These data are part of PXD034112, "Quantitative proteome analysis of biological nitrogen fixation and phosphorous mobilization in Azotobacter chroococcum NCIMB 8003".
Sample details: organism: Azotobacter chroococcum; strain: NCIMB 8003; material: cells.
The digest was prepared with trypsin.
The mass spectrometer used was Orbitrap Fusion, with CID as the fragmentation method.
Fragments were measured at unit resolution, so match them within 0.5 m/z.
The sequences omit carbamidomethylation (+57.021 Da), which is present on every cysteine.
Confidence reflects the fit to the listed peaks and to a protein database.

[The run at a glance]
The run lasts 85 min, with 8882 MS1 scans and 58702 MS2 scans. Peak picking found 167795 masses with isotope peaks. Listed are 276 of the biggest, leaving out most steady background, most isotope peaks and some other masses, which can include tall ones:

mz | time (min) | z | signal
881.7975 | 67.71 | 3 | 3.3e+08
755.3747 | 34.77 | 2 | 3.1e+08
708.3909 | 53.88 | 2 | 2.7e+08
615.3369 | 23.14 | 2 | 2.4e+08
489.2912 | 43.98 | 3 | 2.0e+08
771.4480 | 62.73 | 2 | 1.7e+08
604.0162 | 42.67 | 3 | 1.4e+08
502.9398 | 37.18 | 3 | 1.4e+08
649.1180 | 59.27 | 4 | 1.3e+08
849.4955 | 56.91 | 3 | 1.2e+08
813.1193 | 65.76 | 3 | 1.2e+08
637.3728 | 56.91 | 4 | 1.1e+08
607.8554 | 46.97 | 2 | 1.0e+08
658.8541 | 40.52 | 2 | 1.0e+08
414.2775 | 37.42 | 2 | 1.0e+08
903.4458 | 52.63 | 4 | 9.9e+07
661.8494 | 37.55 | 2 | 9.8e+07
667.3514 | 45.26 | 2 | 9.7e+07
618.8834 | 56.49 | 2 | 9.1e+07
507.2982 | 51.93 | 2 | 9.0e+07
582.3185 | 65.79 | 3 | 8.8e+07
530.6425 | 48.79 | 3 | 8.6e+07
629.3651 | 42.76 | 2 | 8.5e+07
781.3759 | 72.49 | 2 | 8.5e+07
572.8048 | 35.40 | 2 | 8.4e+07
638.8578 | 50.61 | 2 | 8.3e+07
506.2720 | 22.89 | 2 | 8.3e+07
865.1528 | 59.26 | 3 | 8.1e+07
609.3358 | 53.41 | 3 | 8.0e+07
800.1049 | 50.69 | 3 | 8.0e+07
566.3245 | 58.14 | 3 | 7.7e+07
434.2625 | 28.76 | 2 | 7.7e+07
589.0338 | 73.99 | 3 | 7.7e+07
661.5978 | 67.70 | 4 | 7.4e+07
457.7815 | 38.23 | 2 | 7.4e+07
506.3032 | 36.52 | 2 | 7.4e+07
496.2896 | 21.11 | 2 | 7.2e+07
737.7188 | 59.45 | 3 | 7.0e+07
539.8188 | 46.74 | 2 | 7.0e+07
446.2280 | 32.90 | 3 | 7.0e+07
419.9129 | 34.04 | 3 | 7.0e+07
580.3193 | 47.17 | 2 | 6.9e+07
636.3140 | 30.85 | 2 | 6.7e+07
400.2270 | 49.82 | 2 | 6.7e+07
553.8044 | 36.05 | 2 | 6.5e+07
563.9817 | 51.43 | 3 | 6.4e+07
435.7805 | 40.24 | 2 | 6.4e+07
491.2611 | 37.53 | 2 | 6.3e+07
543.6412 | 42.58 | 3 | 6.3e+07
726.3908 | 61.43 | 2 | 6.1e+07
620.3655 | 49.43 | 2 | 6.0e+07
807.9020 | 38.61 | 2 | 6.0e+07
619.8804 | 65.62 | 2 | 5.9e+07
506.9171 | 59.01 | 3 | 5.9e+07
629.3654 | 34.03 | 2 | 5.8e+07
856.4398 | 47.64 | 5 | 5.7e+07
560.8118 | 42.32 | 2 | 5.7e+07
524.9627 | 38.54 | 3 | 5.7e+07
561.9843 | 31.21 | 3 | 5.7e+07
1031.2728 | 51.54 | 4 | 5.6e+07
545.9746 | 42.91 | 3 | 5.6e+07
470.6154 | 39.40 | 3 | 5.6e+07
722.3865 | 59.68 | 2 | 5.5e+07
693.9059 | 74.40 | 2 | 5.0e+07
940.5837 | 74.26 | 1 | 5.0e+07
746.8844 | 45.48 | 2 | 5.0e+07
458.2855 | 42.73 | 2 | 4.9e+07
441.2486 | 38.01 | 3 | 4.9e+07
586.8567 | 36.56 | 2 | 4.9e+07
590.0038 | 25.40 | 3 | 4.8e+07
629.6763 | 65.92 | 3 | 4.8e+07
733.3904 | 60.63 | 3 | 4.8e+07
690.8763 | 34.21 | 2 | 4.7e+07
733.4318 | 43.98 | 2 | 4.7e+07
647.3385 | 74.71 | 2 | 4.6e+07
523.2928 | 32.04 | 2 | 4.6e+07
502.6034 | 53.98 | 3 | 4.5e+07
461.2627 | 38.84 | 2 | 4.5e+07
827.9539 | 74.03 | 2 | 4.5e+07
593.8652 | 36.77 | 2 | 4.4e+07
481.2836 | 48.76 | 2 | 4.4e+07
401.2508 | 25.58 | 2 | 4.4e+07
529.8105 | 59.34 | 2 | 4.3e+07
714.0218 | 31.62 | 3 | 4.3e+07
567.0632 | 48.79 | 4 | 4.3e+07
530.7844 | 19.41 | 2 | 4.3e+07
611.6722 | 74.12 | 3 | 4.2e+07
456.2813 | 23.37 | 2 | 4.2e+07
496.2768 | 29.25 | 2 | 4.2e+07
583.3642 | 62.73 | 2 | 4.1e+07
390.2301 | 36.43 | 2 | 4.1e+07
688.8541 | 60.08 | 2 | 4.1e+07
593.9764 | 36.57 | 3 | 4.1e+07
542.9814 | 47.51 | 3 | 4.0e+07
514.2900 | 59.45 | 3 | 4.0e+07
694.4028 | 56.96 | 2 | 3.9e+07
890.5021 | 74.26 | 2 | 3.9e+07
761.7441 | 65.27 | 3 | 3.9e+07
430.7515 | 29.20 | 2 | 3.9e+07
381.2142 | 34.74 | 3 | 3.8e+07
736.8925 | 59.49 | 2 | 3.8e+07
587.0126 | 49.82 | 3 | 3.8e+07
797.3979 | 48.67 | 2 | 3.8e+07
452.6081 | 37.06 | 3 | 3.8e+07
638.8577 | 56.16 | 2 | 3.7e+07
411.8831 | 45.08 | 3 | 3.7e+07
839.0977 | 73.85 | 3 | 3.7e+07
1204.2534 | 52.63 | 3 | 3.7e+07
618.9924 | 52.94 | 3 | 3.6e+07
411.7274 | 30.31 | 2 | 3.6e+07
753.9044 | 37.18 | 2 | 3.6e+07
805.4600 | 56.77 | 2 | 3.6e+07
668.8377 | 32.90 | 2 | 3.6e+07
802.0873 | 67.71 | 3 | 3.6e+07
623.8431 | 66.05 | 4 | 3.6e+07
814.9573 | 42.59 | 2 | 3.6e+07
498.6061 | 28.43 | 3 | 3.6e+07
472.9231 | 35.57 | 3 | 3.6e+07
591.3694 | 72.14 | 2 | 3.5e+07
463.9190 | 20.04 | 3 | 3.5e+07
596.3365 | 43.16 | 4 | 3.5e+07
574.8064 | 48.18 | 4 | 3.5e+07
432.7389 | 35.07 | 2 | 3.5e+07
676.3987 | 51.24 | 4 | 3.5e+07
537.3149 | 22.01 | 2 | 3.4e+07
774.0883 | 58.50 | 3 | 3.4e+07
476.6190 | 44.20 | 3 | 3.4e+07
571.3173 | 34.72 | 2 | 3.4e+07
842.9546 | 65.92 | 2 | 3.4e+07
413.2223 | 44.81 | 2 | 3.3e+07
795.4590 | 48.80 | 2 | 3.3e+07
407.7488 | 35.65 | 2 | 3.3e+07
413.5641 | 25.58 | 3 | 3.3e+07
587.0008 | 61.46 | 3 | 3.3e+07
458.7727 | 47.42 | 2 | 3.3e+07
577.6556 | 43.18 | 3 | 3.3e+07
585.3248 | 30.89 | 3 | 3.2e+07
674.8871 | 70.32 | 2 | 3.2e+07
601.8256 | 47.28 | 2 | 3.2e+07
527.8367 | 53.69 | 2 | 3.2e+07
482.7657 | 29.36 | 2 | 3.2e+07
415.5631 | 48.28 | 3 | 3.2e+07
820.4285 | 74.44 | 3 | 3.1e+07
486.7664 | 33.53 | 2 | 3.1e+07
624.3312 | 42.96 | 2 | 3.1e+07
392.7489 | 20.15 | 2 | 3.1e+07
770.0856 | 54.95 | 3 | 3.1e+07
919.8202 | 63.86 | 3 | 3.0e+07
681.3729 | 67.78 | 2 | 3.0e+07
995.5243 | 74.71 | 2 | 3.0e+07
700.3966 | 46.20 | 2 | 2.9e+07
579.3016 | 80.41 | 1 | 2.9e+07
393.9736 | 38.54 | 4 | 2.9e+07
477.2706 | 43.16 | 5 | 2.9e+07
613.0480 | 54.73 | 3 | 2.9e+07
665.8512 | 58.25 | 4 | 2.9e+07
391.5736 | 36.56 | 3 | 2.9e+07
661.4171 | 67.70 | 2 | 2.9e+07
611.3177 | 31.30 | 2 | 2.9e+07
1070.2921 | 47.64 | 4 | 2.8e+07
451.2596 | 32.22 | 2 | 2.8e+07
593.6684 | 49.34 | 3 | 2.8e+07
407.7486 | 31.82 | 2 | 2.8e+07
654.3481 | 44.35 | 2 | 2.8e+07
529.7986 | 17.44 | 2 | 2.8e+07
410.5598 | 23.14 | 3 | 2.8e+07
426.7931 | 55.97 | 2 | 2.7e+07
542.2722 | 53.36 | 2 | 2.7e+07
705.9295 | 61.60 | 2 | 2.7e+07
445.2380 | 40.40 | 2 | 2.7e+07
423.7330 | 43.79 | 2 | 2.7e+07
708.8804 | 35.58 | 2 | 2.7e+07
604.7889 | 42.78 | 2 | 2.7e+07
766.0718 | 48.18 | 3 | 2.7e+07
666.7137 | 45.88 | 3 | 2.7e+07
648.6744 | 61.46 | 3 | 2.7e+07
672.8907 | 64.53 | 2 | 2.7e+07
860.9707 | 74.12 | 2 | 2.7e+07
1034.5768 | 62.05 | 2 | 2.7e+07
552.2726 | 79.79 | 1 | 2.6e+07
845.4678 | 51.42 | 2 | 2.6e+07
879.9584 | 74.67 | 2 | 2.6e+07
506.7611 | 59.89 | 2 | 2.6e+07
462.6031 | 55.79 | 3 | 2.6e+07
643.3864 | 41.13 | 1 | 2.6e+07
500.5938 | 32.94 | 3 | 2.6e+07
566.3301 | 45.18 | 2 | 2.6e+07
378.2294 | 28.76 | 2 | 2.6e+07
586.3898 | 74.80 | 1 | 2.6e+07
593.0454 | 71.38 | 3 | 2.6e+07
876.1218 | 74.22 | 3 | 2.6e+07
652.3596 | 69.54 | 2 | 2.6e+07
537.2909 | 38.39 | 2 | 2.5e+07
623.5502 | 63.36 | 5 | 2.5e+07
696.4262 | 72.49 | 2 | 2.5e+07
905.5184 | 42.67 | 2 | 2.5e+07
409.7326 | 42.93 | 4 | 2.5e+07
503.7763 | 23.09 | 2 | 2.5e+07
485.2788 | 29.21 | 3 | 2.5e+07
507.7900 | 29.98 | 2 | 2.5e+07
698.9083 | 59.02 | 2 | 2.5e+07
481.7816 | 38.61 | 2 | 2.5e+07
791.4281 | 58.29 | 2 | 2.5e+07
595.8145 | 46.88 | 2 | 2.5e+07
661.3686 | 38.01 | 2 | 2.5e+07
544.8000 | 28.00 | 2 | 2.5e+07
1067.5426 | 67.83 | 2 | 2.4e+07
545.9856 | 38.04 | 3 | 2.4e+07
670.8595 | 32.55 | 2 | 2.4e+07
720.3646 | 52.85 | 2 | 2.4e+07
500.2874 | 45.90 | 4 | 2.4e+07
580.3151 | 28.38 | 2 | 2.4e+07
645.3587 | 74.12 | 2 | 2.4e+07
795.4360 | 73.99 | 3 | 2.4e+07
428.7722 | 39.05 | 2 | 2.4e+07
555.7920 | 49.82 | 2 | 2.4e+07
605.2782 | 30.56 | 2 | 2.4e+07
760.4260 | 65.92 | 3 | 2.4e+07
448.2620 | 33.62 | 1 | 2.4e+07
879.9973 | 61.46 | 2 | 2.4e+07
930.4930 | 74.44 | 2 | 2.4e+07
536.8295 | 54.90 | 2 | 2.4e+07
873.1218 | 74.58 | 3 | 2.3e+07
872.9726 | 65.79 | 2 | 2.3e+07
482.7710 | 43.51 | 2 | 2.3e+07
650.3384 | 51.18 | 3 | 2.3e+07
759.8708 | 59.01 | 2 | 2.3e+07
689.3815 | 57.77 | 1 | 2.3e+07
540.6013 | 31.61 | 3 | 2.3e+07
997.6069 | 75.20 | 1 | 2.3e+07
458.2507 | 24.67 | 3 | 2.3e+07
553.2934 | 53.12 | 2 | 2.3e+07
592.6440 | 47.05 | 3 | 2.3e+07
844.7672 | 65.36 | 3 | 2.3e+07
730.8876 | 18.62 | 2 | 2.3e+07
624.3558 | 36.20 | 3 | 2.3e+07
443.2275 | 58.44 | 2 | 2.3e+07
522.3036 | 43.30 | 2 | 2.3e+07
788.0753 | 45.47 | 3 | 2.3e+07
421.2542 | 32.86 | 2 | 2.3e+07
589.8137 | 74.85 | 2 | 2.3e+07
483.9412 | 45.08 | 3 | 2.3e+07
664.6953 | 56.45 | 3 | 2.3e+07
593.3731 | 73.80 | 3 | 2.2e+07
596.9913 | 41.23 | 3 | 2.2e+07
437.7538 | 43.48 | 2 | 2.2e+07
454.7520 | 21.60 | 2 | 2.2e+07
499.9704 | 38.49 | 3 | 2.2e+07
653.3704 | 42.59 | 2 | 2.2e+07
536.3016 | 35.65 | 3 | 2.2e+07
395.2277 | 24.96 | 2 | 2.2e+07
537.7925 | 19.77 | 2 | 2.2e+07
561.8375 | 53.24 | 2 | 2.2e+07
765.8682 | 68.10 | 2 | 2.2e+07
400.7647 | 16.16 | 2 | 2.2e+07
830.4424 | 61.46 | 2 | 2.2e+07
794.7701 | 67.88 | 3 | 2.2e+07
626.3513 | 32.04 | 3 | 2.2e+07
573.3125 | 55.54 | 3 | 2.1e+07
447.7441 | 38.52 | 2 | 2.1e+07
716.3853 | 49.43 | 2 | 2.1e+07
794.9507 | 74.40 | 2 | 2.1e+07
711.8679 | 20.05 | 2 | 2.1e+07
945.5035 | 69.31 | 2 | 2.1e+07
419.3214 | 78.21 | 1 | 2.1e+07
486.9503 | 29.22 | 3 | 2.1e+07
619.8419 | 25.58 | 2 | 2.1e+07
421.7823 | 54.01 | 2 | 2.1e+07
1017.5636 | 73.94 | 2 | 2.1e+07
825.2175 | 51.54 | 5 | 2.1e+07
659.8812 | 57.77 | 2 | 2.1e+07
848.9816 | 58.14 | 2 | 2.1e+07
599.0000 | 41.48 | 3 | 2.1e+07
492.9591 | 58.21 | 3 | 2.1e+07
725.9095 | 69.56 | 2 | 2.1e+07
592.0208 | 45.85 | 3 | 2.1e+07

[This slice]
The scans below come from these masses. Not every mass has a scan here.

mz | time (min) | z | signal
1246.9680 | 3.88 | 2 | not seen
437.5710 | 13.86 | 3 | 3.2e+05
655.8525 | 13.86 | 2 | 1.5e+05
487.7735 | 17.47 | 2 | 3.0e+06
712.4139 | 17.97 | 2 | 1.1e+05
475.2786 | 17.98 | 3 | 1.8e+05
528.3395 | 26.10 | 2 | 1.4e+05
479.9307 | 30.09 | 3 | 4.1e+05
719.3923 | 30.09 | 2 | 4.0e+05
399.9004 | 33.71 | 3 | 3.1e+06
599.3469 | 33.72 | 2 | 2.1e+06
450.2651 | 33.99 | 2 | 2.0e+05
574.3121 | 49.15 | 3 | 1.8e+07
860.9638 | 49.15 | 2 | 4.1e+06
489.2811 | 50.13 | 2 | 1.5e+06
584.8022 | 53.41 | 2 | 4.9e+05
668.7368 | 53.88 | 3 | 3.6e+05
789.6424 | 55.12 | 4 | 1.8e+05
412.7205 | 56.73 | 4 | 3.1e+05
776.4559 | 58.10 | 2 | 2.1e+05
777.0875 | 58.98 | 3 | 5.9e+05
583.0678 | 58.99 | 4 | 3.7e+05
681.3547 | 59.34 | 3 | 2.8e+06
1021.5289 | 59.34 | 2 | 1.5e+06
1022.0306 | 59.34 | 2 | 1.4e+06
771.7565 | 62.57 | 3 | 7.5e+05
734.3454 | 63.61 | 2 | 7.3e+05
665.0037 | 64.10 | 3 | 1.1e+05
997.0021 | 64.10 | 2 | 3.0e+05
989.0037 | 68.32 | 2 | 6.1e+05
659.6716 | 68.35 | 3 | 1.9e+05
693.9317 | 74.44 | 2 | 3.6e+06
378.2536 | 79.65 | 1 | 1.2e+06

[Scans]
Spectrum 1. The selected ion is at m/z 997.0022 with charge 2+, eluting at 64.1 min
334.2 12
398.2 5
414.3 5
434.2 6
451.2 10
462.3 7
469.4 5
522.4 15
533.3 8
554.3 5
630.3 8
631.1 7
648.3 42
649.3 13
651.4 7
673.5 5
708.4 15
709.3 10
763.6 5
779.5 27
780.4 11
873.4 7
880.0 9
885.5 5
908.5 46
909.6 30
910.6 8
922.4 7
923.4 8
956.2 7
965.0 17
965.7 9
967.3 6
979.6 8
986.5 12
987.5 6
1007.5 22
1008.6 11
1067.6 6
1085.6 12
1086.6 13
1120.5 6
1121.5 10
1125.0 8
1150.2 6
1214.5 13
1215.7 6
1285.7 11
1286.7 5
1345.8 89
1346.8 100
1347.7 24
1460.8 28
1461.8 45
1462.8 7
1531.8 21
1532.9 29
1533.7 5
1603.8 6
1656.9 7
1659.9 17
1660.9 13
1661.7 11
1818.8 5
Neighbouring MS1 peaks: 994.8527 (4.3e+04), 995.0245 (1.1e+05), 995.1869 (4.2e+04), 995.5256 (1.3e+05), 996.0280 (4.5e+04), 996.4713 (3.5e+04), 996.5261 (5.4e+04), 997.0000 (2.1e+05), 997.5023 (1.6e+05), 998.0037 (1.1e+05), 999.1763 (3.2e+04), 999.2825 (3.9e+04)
Putative IDs:
  M(+15.99)SVGAADPQLVEAGEALYR | 99%
Fragment assignments:
334.2,b3
451.2,y3
462.3,b5
522.4,y4
533.3,b6
630.3,b7-H2O
648.3,b7
649.3,b7 13C
651.4,y5
673.5,y12^2+
708.4,y6
779.5,y7
780.4,y7 13C
873.4,b9
880.0,y17^2+
908.5,y8
909.6,y8 13C
986.5,b10
987.5,b10 13C
1007.5,y9
1008.6,y9 13C
1067.6,b11-H2O
1085.6,b11
1214.5,b12
1215.7,b12 13C
1285.7,b13
1286.7,b13 13C
1345.8,y12
1460.8,y13
1531.8,y14
1659.9,y16
1660.9,y16 13C
1818.8,b18

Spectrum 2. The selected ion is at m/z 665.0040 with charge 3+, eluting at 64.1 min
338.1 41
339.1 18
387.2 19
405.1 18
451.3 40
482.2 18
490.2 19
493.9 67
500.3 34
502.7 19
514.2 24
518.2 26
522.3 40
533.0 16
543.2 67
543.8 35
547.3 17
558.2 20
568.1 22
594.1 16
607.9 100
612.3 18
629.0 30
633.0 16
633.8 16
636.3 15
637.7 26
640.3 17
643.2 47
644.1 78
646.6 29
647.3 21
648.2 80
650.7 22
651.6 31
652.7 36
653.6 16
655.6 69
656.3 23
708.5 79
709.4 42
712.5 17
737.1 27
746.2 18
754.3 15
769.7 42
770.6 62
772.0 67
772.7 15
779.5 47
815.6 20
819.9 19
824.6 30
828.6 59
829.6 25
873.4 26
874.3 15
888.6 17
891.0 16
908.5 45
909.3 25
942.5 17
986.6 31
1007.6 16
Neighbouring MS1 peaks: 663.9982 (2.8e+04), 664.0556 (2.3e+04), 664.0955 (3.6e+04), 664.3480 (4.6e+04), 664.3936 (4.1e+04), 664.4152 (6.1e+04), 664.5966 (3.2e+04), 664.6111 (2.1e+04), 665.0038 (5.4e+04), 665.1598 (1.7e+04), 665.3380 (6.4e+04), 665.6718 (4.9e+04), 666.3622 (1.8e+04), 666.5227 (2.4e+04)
Same neutral mass as scan 1, in a different charge state and at about the same time. Recurring here: scan 1's b10, y3, y4, y5, y6, y7, y8 and y9.
Putative IDs:
  M(+15.99)SVGAADPQLVEAGEALYR | 99%
Fragment assignments:
338.1,y2
451.3,y3
493.9,b10^2+
522.3,y4
543.2,b11^2+
607.9,b12^2+
643.2,b13^2+
648.2,b7
651.6,y5
708.5,y6
709.4,y6 13C
772.0,b16^2+
779.5,y7
828.6,b17^2+
873.4,b9
874.3,b9 13C
908.5,y8
909.3,y8 13C
986.6,b10
1007.6,y9

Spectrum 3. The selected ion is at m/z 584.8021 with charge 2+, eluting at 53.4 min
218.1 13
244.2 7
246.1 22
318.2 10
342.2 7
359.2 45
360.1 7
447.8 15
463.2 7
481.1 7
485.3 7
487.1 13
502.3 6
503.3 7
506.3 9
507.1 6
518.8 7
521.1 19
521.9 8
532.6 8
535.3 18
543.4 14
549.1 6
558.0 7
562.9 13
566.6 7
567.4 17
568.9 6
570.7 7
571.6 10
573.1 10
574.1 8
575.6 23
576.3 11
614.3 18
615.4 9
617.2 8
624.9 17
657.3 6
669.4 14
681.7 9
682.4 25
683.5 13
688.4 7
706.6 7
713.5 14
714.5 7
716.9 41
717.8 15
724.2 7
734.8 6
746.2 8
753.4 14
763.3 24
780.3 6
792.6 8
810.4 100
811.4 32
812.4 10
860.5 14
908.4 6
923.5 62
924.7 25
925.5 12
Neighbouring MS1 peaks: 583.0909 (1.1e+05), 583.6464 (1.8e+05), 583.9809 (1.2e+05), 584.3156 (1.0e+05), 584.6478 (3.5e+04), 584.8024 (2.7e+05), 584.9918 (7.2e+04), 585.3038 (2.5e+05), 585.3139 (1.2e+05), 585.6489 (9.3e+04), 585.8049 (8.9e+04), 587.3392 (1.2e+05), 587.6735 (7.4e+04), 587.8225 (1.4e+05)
Putative IDs:
  NMIGAFYQPK | 99%
Fragment assignments:
218.1,a2
244.2,y2
246.1,b2
342.2,b3-NH3
359.2,b3
360.1,b3 13C
487.1,b5
535.3,y4
682.4,y5
683.5,y5 13C
753.4,y6
780.3,b7-NH3
810.4,y7
811.4,y7 13C
908.4,b8-NH3
923.5,y8
924.7,y8 13C

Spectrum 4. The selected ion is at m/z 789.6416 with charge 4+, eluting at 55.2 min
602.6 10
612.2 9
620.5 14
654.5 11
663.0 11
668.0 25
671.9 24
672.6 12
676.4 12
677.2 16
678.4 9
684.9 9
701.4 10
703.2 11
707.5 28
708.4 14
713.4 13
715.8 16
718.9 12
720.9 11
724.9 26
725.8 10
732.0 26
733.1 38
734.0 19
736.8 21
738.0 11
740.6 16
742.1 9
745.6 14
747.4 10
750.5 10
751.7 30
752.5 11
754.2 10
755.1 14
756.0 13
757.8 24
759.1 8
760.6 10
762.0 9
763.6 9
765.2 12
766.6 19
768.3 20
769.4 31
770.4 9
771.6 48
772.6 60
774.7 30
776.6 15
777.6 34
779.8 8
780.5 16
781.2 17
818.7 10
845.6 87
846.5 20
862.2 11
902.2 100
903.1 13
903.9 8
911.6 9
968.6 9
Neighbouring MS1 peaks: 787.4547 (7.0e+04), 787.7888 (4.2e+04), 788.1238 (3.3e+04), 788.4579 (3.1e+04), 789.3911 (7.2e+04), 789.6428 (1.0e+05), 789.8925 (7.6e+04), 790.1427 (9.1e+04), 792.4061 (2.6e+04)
Putative IDs:
  EQTLHTDQDNGILFEADSPAEAEAIRQR as its M+1 isotope | 50%
  EQTLHTDQDN(+0.98)GILFEADSPAEAEAIRQR | 15%
  none of these | 35%
A deamidated peptide is hard to tell from a heavier isotope of the unmodified one.
Fragment assignments for the first candidate:
772.6,y6
777.6,y21^3+
845.6,y15^2+
902.2,y16^2+

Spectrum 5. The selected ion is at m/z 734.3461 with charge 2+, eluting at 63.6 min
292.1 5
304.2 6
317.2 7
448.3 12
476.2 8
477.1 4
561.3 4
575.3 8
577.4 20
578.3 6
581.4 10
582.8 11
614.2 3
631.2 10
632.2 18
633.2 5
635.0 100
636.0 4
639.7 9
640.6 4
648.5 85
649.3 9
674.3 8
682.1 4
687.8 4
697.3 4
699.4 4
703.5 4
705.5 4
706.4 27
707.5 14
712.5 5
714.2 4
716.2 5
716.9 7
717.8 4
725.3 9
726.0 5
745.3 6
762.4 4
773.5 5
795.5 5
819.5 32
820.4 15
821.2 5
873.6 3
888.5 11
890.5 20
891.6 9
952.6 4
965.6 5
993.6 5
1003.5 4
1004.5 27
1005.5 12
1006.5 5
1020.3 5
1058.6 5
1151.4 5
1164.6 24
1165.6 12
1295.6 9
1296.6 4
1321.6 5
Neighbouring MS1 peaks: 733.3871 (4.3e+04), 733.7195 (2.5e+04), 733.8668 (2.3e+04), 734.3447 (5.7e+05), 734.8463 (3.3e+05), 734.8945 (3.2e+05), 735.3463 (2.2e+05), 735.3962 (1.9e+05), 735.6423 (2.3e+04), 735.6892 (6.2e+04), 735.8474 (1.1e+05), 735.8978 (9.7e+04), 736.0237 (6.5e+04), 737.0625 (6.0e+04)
Putative IDs:
  TAMCNALEEMGLK | 99%
Fragment assignments:
304.2,b3
317.2,y3
448.3,y4
561.3,b5-NH3
577.4,y5
582.8,y10^2+
631.2,b6-H2O
632.2,b6-NH3
633.2,b6-NH3 13C
648.5,y11^2+
649.3,b6
706.4,y6
707.5,y6 13C
725.3,precursor-H2O^2+
745.3,b7-NH3
762.4,b7
819.5,y7
820.4,y7 13C
890.5,y8
891.6,y8 13C
1003.5,b9-NH3
1004.5,y9
1005.5,y9 13C
1020.3,b9
1151.4,b10
1164.6,y10
1165.6,y10 13C
1295.6,y11
1296.6,y11 13C
1321.6,b12

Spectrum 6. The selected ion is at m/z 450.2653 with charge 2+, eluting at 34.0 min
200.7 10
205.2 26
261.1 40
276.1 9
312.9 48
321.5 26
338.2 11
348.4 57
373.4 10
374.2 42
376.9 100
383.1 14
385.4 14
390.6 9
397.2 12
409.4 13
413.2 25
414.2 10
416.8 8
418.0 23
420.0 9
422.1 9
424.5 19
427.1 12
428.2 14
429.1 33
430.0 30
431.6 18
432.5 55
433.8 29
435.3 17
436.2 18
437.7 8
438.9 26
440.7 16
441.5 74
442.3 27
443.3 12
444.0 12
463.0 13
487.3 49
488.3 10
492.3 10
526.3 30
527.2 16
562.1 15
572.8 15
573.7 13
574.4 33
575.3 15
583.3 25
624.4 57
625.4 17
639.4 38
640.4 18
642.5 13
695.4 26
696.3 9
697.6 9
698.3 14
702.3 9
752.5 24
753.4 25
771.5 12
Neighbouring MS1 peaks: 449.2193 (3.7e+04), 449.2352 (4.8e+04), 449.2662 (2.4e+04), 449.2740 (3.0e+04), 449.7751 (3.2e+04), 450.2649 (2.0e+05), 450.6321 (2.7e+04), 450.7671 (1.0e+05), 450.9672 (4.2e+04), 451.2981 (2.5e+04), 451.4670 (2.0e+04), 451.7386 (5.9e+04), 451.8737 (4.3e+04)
Putative IDs:
  FGAHLLGGK | 99%
Fragment assignments:
205.2,b2
261.1,y3
276.1,b3
312.9,y6^2+
348.4,y7^2+
374.2,y4
376.9,y8^2+
413.2,b4
414.2,b4 13C
441.5,precursor-H2O^2+
487.3,y5
488.3,y5 13C
526.3,b5
624.4,y6
625.4,y6 13C
639.4,b6
640.4,b6 13C
695.4,y7
752.5,y8
753.4,b8

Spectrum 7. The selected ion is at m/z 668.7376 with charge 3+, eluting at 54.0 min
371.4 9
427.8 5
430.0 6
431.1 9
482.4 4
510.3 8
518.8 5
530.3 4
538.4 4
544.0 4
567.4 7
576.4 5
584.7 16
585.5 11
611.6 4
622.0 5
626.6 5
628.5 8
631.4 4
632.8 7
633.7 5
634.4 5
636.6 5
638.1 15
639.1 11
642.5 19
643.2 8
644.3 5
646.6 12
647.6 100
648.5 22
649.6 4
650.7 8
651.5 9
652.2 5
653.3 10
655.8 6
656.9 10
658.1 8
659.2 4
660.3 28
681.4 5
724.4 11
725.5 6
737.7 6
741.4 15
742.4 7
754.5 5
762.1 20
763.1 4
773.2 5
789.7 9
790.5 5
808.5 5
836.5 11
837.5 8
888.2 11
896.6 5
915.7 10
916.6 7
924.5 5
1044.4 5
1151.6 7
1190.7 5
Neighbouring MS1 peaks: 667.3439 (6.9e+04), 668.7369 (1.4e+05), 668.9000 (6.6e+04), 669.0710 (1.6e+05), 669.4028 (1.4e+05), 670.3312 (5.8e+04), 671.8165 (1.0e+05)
Putative IDs:
  LVLRPQEISNLPEIARR | 99%
Fragment assignments:
371.4,y6^2+
482.4,b4
518.8,b9^2+
584.7,y10^2+
724.4,y6-NH3
725.5,y6-NH3 13C
741.4,y6
742.4,y6 13C
762.1,y13^2+
836.5,b7
896.6,y15^2+
915.7,b16^2+

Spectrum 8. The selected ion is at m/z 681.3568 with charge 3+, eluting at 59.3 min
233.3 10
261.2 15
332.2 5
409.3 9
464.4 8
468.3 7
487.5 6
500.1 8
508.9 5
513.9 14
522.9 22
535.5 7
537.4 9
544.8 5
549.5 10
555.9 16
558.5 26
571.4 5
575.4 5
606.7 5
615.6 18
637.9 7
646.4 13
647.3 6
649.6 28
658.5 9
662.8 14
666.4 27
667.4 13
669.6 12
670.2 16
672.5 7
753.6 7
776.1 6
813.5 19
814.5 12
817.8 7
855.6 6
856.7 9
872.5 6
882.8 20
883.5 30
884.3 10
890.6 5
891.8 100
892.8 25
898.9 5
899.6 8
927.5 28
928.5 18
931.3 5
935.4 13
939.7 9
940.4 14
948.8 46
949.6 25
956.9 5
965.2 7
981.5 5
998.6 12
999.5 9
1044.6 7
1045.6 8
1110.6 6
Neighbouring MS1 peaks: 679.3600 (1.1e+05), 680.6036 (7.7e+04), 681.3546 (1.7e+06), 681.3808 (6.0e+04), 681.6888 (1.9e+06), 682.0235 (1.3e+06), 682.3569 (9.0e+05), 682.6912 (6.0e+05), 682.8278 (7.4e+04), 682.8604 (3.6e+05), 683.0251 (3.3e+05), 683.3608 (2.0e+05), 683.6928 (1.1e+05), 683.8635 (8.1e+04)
Putative IDs:
  LFADKAPETAANFEQYVK | 99%
Fragment assignments:
233.3,a2
261.2,b2
332.2,b3
409.3,y3
464.4,y7^2+
487.5,b9^2+
500.1,y8^2+
513.9,b10-H2O^2+
522.9,b10^2+
535.5,y9^2+
537.4,y4
549.5,b11-H2O^2+
558.5,b11^2+
575.4,b5
615.6,b12^2+
646.4,b6
647.3,b6 13C
666.4,y5
667.4,y5 13C
753.6,b14^2+
813.5,y6
814.5,y6 13C
872.5,b8
891.8,y16^2+
927.5,y7
928.5,y7 13C
939.7,b17-H2O^2+
948.8,b17^2+
965.2,y17^2+
981.5,y8-NH3
998.6,y8
999.5,y8 13C
1044.6,b10

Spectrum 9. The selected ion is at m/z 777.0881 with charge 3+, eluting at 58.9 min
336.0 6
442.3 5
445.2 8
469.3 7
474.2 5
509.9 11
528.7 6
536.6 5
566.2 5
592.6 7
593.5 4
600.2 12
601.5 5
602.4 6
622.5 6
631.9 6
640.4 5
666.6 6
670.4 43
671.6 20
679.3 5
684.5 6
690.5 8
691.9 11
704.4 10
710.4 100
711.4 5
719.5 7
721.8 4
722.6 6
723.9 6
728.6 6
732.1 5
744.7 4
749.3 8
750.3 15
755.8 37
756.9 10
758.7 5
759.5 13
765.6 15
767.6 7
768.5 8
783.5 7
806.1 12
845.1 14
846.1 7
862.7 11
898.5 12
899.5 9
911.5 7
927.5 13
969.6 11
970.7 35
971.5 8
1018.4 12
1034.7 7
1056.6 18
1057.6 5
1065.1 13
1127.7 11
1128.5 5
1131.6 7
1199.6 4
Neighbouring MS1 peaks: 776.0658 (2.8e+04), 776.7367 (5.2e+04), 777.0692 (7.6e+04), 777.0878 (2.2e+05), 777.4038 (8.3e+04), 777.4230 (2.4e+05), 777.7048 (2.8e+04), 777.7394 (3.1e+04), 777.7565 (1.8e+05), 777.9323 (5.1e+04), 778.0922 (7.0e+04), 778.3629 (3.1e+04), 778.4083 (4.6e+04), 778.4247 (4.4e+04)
Putative IDs:
  M(+15.99)NKSELIDAIAASADIPKAAAGR | 99%
Fragment assignments:
445.2,y5
474.2,b8^2+
509.9,b9^2+
600.2,y13^2+
670.4,y7
671.6,y7 13C
691.9,y15^2+
719.5,b6
749.3,y16^2+
765.6,y8-H2O or b15-NH3^2+
783.5,y8
806.1,y17^2+
862.7,y18^2+
898.5,y9
927.5,y19^2+
969.6,y10
970.7,y20^2+
1018.4,b9
1034.7,y21^2+
1056.6,y11
1057.6,y11 13C
1127.7,y12
1128.5,y12 13C
1131.6,b10

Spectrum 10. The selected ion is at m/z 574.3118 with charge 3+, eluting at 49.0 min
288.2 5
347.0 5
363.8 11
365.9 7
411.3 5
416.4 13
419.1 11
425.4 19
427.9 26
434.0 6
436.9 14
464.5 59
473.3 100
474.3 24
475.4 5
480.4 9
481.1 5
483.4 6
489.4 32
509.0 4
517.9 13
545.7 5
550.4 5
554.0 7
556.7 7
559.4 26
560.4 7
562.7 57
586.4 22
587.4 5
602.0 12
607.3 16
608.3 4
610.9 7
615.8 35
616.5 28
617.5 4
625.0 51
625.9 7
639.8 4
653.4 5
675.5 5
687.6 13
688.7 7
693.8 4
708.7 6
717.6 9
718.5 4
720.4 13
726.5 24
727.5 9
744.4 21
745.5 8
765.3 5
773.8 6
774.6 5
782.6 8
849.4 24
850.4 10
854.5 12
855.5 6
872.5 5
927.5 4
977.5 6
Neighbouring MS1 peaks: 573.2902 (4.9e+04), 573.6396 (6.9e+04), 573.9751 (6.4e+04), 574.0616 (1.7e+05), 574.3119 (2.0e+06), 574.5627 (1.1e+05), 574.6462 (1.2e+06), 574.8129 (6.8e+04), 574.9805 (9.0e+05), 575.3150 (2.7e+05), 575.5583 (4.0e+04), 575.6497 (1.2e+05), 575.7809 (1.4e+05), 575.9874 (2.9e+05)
Putative IDs:
  SSRFELEQGTLGQIR | 99%
Fragment assignments:
288.2,y2
363.8,y7-H2O^2+
416.4,y3 or b7-H2O^2+
425.4,b7^2+
427.9,y8-H2O^2+
436.9,y8^2+
473.3,y4
474.3,y4 13C
480.4,b8-H2O^2+
489.4,b8^2+
517.9,b9^2+
559.4,b10-H2O^2+
586.4,y5
587.4,y5 13C
607.3,b5
608.3,b5 13C
615.8,b11-H2O^2+
625.0,b11^2+
653.4,b12^2+
717.6,b13^2+
720.4,b6
726.5,y7-H2O
727.5,y7-H2O 13C
744.4,y7
745.5,y7 13C
849.4,b7
850.4,b7 13C
854.5,y8-H2O
872.5,y8
977.5,b8

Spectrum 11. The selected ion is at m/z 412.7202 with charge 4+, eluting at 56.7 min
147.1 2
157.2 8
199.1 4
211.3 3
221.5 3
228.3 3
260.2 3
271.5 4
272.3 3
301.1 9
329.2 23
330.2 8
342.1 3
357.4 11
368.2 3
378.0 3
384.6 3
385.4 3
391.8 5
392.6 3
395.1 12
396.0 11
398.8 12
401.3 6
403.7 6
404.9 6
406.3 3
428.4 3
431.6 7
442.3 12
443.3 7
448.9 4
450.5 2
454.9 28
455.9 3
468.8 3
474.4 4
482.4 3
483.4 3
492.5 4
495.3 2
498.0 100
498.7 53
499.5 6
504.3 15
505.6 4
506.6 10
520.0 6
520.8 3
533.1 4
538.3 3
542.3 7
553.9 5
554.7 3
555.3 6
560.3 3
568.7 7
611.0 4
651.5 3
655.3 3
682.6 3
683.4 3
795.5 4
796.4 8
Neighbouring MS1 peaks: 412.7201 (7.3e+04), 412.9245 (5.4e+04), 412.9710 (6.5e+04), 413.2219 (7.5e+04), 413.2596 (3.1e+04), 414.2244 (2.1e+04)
Putative IDs: not identified

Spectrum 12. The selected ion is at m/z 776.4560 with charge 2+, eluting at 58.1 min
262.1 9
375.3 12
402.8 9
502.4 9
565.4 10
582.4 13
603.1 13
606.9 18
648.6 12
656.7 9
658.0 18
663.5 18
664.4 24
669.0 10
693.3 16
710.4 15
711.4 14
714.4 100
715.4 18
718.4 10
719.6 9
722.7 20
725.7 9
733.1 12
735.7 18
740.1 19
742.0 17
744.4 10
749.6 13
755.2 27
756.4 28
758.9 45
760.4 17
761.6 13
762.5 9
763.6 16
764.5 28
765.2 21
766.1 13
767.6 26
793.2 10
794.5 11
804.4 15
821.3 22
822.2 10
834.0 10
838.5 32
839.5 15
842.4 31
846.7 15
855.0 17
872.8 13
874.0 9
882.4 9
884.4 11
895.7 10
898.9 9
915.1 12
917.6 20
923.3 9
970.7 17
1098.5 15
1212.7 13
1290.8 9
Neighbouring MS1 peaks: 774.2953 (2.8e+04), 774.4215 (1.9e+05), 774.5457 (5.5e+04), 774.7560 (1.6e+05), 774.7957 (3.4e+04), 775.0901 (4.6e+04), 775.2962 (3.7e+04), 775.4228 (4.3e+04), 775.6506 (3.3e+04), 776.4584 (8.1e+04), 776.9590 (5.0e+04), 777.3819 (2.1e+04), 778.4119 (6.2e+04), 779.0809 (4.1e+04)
Putative IDs:
  LLLNQQQPELLSR | 99%
Fragment assignments:
262.1,y2
375.3,y3
565.4,b5-NH3
582.4,b5
606.9,y10^2+
663.5,y11^2+
693.3,b6-NH3
710.4,b6
714.4,y6
715.4,y6 13C
767.6,precursor-H2O^2+
838.5,b7
839.5,b7 13C
842.4,y7
917.6,b8-H2O
970.7,y8
1098.5,y9
1212.7,y10
1290.8,b11

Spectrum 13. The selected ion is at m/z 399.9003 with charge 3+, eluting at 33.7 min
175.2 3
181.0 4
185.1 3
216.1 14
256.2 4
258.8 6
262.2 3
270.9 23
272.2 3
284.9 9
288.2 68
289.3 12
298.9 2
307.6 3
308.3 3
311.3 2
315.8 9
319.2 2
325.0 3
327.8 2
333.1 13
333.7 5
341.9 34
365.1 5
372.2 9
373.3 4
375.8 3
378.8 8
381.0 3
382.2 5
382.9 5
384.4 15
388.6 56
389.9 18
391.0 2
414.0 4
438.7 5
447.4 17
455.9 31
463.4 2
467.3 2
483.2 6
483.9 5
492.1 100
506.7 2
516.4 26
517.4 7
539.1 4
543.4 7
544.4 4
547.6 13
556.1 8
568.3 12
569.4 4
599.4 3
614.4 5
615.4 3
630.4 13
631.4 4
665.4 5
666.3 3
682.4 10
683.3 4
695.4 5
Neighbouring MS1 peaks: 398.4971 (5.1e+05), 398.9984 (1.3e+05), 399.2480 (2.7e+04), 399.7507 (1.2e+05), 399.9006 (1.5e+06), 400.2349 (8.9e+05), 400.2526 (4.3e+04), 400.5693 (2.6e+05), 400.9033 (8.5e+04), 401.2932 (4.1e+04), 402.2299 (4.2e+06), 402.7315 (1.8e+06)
Putative IDs:
  SQRPVNLDLR | 99%
Fragment assignments:
175.2,y1
216.1,b2
284.9,b5^2+
288.2,y2
315.8,y5^2+
341.9,b6^2+
372.2,b3
455.9,b8^2+
492.1,y8^2+
516.4,y4
517.4,y4 13C
568.3,b5
569.4,b5 13C
630.4,y5
631.4,y5 13C
682.4,b6
683.3,b6 13C

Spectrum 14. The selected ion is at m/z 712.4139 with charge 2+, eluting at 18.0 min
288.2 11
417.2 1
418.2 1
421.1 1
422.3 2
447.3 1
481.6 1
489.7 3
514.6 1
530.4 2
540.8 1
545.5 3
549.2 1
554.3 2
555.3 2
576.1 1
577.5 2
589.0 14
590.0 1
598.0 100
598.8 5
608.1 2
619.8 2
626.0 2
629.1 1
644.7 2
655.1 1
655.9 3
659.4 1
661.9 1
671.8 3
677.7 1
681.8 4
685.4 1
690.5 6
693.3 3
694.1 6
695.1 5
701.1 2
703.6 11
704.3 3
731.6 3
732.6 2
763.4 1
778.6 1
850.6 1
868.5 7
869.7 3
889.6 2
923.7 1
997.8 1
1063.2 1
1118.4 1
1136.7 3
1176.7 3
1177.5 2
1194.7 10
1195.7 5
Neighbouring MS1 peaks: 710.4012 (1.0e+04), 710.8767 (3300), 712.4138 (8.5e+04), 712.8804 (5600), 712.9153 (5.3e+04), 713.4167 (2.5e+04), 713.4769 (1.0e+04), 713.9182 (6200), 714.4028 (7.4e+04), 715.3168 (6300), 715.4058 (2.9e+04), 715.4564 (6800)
Putative IDs:
  TKPTQHSVKELR | 99%
Fragment assignments:
288.2,y2
545.5,y4
589.0,y10-H2O^2+
598.0,y10^2+
693.3,b6
703.6,precursor-H2O^2+
731.6,y6
732.6,y6 13C
868.5,y7
869.7,y7 13C
1136.7,b10
1176.7,y10-H2O
1194.7,y10
1195.7,y10 13C

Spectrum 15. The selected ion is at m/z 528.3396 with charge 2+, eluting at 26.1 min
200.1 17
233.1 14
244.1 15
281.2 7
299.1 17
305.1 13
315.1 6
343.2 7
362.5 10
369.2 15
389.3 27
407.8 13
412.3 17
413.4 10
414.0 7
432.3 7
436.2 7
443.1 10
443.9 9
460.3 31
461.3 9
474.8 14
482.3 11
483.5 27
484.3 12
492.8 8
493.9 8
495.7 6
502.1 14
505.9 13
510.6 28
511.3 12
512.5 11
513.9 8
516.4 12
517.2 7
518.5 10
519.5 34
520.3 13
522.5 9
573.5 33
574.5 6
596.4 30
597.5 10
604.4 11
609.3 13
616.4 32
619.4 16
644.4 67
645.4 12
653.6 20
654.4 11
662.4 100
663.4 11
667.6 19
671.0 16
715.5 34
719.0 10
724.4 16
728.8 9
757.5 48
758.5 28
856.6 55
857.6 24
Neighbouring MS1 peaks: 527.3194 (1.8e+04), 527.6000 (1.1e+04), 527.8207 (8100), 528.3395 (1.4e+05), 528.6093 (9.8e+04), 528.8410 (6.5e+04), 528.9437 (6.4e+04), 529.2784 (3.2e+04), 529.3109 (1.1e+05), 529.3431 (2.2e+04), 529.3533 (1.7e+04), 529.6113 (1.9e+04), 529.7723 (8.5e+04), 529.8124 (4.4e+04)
Putative IDs:
  AKVLAIANQK | 99%
Fragment assignments:
200.1,b2
281.2,b3-H2O
389.3,y3
412.3,b4
460.3,y4
461.3,y4 13C
483.5,b5
492.8,y9^2+
519.5,precursor-H2O^2+
573.5,y5
574.5,y5 13C
596.4,b6
597.5,b6 13C
644.4,y6
645.4,y6 13C
667.6,b7
757.5,y7
758.5,y7 13C
856.6,y8
857.6,y8 13C

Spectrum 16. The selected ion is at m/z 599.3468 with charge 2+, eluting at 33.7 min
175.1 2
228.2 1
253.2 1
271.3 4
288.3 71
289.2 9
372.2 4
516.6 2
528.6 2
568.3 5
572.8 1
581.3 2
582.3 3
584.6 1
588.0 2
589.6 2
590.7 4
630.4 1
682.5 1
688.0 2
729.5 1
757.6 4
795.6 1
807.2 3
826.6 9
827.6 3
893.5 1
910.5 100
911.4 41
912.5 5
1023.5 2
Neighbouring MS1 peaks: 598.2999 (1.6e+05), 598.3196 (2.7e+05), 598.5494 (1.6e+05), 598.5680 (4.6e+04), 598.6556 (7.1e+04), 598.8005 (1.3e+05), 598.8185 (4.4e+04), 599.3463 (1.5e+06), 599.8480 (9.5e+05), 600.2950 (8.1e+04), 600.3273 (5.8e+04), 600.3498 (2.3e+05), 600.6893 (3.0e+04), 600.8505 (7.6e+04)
Same neutral mass as scan 13, at another charge and at about the same time. Shared peaks include scan 13's b3, b5, b6, y1 and y2.
Putative IDs:
  SQRPVNLDLR | 99%
Fragment assignments:
175.1,y1
271.3,y2-NH3
288.3,y2
372.2,b3
568.3,b5
682.5,b6
826.6,y7
827.6,y7 13C
910.5,b8
911.4,b8 13C
1023.5,b9

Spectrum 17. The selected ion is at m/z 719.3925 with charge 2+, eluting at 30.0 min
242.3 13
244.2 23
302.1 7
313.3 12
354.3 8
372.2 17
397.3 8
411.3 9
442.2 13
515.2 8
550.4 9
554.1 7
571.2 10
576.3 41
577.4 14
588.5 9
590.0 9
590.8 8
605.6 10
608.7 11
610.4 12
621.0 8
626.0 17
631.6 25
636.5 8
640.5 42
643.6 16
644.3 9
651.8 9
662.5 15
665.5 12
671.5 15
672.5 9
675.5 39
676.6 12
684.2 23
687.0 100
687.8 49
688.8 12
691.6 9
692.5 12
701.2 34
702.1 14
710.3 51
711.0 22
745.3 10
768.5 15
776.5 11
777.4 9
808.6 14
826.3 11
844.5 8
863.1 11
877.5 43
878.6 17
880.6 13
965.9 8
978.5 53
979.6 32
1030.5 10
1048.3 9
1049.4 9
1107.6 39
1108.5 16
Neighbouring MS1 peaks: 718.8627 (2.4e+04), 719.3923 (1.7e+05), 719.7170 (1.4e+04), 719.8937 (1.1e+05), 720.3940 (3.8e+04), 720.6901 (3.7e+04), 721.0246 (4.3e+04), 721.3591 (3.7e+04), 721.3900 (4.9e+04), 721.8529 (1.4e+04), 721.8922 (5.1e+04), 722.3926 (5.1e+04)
Putative IDs:
  SATAETTTVGFKPK | 99%
Fragment assignments:
244.2,y2
354.3,y3-H2O
372.2,y3
442.2,b5-H2O
554.1,y10^2+
576.3,y5
577.4,y5 13C
590.0,y11^2+
640.5,y12^2+
644.3,b7-H2O
675.5,y6
676.6,y6 13C
710.3,precursor-H2O^2+
745.3,b8-H2O
776.5,y7
844.5,b9-H2O
877.5,y8
878.6,y8 13C
978.5,y9
979.6,y9 13C
1107.6,y10
1108.5,y10 13C

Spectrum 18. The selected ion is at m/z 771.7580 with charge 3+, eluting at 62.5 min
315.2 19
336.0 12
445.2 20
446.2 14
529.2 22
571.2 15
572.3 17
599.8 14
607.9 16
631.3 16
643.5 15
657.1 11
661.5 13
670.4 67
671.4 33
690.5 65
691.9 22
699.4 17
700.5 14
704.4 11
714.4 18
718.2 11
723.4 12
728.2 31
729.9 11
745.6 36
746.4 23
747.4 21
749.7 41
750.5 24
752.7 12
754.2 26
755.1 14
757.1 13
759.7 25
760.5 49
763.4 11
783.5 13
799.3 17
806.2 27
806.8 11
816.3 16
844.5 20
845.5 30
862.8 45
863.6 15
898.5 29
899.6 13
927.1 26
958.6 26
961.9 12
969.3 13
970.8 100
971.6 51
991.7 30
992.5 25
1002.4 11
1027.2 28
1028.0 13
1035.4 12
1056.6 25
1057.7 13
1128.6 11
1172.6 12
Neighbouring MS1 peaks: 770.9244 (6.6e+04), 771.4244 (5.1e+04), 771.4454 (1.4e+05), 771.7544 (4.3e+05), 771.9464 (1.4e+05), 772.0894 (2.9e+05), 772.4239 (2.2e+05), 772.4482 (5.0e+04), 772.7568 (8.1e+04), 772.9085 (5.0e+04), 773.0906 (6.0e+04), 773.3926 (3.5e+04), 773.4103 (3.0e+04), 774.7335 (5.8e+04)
Against scan 9, this peptide measures about 15.99 Da lighter. Shared peaks include that scan's y9, y11, y13^2+, y15^2+, y16^2+, y17^2+, y18^2+ and y19^2+. Moved by the same mass: scan 9's b9 to 1002.4.
Putative IDs:
  MNKSELIDAIAASADIPKAAAGR | 99%
Fragment assignments:
445.2,y5
529.2,y11^2+
572.3,b5-H2O
599.8,y13^2+
670.4,y7
671.4,y7 13C
690.5,y21^3+
691.9,y15^2+
728.2,y22^3+
749.7,y16^2+
783.5,y8
799.3,b7-NH3
806.2,y17^2+
816.3,b7
862.8,y18^2+
898.5,y9
899.6,y9 13C
927.1,y19^2+
970.8,y20^2+ or b19^2+
1002.4,b9
1056.6,y11
1057.7,y11 13C

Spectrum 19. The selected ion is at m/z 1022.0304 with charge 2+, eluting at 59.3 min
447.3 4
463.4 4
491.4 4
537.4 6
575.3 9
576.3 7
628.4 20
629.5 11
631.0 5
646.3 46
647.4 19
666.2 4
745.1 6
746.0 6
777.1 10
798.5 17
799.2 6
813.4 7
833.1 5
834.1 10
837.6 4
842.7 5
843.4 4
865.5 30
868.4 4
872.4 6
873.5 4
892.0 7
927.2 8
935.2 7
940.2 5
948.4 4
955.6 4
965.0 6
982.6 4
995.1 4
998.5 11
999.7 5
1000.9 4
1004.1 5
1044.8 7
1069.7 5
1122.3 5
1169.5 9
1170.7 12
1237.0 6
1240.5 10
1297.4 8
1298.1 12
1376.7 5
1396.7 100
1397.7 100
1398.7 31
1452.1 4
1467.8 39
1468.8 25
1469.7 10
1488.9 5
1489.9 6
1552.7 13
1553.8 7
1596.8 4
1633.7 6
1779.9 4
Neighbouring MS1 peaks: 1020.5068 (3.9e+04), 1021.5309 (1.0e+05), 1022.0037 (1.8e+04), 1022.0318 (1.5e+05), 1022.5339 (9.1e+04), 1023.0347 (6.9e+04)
Putative IDs:
  LFADKAPETAANFEQYVK as its M+1 isotope | 99%
Fragment assignments:
447.3,b4
537.4,y4
575.3,b5
628.4,b6-H2O
646.3,b6
647.4,b6 13C
666.2,y5
798.5,y14^2+
813.4,y6
872.4,b8
873.5,b8 13C
927.2,y7
955.6,b9-H2O
965.0,y17^2+
998.5,y8
999.7,y8 13C
1069.7,y9
1170.7,y10
1376.7,b13
1396.7,y12
1397.7,y12 13C
1467.8,y13
1468.8,y13 13C
1488.9,b14-NH3
1633.7,b15
1779.9,b16-NH3

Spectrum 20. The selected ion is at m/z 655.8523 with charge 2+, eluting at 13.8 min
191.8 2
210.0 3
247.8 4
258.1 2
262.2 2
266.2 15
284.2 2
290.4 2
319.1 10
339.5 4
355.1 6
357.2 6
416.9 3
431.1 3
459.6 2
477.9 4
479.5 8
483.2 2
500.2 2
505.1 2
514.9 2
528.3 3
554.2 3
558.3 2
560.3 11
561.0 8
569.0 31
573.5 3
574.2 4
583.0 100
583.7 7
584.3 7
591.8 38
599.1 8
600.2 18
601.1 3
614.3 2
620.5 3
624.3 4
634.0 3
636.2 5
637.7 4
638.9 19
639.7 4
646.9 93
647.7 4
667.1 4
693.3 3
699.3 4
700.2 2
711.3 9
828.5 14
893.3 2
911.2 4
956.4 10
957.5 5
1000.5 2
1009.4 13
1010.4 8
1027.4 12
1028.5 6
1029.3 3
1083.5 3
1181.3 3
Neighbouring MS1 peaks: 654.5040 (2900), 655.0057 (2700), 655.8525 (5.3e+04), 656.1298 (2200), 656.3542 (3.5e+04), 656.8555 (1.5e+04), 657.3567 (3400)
Putative IDs:
  RAEQDVEKAHK | 99%
Fragment assignments:
210.0,b2-H2O
266.2,y2-H2O
284.2,y2
355.1,y3
357.2,b3
483.2,y4
569.0,y10-H2O^2+
583.0,b10^2+
600.2,b5
601.1,b5 13C
646.9,precursor-H2O^2+
693.3,y6-H2O
699.3,b6
700.2,b6 13C
711.3,y6
828.5,b7
956.4,b8
957.5,b8 13C
1009.4,b9-H2O
1027.4,b9
1028.5,b9 13C
1083.5,y9

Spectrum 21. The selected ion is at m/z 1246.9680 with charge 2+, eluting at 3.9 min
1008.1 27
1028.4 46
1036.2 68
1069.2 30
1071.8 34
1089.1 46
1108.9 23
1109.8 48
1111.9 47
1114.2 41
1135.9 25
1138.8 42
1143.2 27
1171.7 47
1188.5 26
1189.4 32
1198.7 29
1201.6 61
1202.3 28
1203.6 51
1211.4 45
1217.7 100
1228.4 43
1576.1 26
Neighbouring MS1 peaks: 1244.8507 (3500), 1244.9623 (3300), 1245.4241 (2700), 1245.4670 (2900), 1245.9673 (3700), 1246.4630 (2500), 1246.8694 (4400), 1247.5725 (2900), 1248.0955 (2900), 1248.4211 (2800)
Putative IDs: no reliable match

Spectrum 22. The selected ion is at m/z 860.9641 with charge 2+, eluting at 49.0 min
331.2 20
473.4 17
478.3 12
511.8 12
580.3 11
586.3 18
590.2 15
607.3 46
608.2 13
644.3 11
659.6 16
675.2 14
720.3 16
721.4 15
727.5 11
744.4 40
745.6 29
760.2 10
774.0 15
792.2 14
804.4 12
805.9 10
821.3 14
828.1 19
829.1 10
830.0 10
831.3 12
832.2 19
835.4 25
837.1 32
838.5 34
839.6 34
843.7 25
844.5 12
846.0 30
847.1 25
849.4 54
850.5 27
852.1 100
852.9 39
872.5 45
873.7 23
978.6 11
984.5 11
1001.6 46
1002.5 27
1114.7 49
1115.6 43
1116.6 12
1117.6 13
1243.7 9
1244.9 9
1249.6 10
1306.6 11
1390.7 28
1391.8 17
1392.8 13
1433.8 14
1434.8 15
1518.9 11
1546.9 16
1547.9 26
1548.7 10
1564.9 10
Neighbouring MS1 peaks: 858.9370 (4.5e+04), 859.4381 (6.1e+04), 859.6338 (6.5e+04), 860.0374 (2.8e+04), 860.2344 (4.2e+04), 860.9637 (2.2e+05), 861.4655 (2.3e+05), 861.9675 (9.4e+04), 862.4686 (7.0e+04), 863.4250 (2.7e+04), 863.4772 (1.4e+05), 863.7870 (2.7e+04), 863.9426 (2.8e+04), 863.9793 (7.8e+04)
Same neutral mass as scan 10, in a different charge state and at about the same time. Shared peaks include that scan's b5, b6, b7, y4, y5, y7 and y8.
Putative IDs:
  SSRFELEQGTLGQIR | 99%
Fragment assignments:
331.2,b3
473.4,y4
478.3,b4
586.3,y5
607.3,b5
608.2,b5 13C
720.3,b6
744.4,y7
774.0,y13^2+ or b14^2+
849.4,b7
850.5,b7 13C
852.1,precursor-H2O^2+
872.5,y8
873.7,y8 13C
984.5,y9-NH3
1001.6,y9
1002.5,y9 13C
1114.7,y10
1115.6,y10 13C
1117.6,b10-H2O
1243.7,y11
1390.7,y12
1391.8,y12 13C
1433.8,b13
1434.8,b13 13C
1546.9,y13

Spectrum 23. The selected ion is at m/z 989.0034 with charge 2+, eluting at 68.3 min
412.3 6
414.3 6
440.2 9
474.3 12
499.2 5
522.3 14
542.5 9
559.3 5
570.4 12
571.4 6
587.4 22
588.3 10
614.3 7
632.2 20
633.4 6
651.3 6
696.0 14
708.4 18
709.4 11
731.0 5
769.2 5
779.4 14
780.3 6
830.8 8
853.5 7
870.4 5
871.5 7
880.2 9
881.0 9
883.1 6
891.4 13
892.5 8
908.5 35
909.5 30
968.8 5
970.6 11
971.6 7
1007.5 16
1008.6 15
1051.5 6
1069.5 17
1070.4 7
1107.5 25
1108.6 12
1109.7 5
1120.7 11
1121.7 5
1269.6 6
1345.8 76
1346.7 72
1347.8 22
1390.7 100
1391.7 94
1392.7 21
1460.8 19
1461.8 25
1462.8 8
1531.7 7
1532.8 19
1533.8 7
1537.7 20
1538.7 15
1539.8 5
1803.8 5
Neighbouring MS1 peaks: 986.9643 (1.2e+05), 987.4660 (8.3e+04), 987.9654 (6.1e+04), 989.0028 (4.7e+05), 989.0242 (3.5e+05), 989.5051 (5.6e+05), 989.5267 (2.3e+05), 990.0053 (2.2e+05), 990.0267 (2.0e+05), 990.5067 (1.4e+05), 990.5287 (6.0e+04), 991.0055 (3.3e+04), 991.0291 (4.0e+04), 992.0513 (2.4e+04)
Relative to scan 1, this peptide measures about 16.00 Da lighter. The peaks in common include that scan's y6, y7, y8, y9, y12, y13, y14 and y17^2+. Moved by the same mass: scan 1's b7 to 632.2, b10 to 970.6, b11 to 1069.5, b13 to 1269.6.
Putative IDs:
  MSVGAADPQLVEAGEALYR | 99%
Fragment assignments:
499.2,b6-H2O
522.3,y4
614.3,b7-H2O
632.2,b7
651.3,y5
708.4,y6
709.4,y6 13C
731.0,y13^2+
779.4,y7
780.3,y7 13C
830.8,y16^2+
880.2,y17^2+
891.4,y8-NH3
892.5,y8-NH3 13C
908.5,y8
970.6,b10
971.6,b10 13C
1007.5,y9
1051.5,b11-H2O
1069.5,b11
1070.4,b11 13C
1120.7,y10
1121.7,y10 13C
1269.6,b13
1345.8,y12
1346.7,y12 13C
1460.8,y13
1531.7,y14

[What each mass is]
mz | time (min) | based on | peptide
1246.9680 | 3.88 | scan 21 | unknown
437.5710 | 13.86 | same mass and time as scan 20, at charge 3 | RAEQDVEKAHK
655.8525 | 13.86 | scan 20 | RAEQDVEKAHK
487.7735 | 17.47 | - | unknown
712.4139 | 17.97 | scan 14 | TKPTQHSVKELR
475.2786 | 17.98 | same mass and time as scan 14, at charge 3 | TKPTQHSVKELR
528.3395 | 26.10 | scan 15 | AKVLAIANQK
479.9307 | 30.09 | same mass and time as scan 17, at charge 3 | SATAETTTVGFKPK
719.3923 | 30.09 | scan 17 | SATAETTTVGFKPK
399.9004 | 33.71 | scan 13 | SQRPVNLDLR
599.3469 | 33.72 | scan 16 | SQRPVNLDLR
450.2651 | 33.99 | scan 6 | FGAHLLGGK
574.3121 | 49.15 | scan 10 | SSRFELEQGTLGQIR
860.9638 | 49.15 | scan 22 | SSRFELEQGTLGQIR
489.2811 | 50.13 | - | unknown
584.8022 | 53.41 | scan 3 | NMIGAFYQPK
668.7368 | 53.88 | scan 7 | LVLRPQEISNLPEIARR
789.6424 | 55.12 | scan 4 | EQTLHTDQDNGILFEADSPAEAEAIRQR as its M+1 isotope (only a guess)
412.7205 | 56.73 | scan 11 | unknown
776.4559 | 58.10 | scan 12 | LLLNQQQPELLSR
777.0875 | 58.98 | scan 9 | M(+15.99)NKSELIDAIAASADIPKAAAGR
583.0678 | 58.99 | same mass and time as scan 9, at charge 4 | M(+15.99)NKSELIDAIAASADIPKAAAGR
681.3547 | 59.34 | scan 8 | LFADKAPETAANFEQYVK
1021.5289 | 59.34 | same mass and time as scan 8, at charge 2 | LFADKAPETAANFEQYVK
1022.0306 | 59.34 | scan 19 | LFADKAPETAANFEQYVK as its M+1 isotope
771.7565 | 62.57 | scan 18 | MNKSELIDAIAASADIPKAAAGR
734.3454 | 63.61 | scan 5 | TAMCNALEEMGLK
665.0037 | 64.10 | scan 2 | M(+15.99)SVGAADPQLVEAGEALYR
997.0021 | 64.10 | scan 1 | M(+15.99)SVGAADPQLVEAGEALYR
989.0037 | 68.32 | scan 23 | MSVGAADPQLVEAGEALYR
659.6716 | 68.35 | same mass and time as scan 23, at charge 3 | MSVGAADPQLVEAGEALYR
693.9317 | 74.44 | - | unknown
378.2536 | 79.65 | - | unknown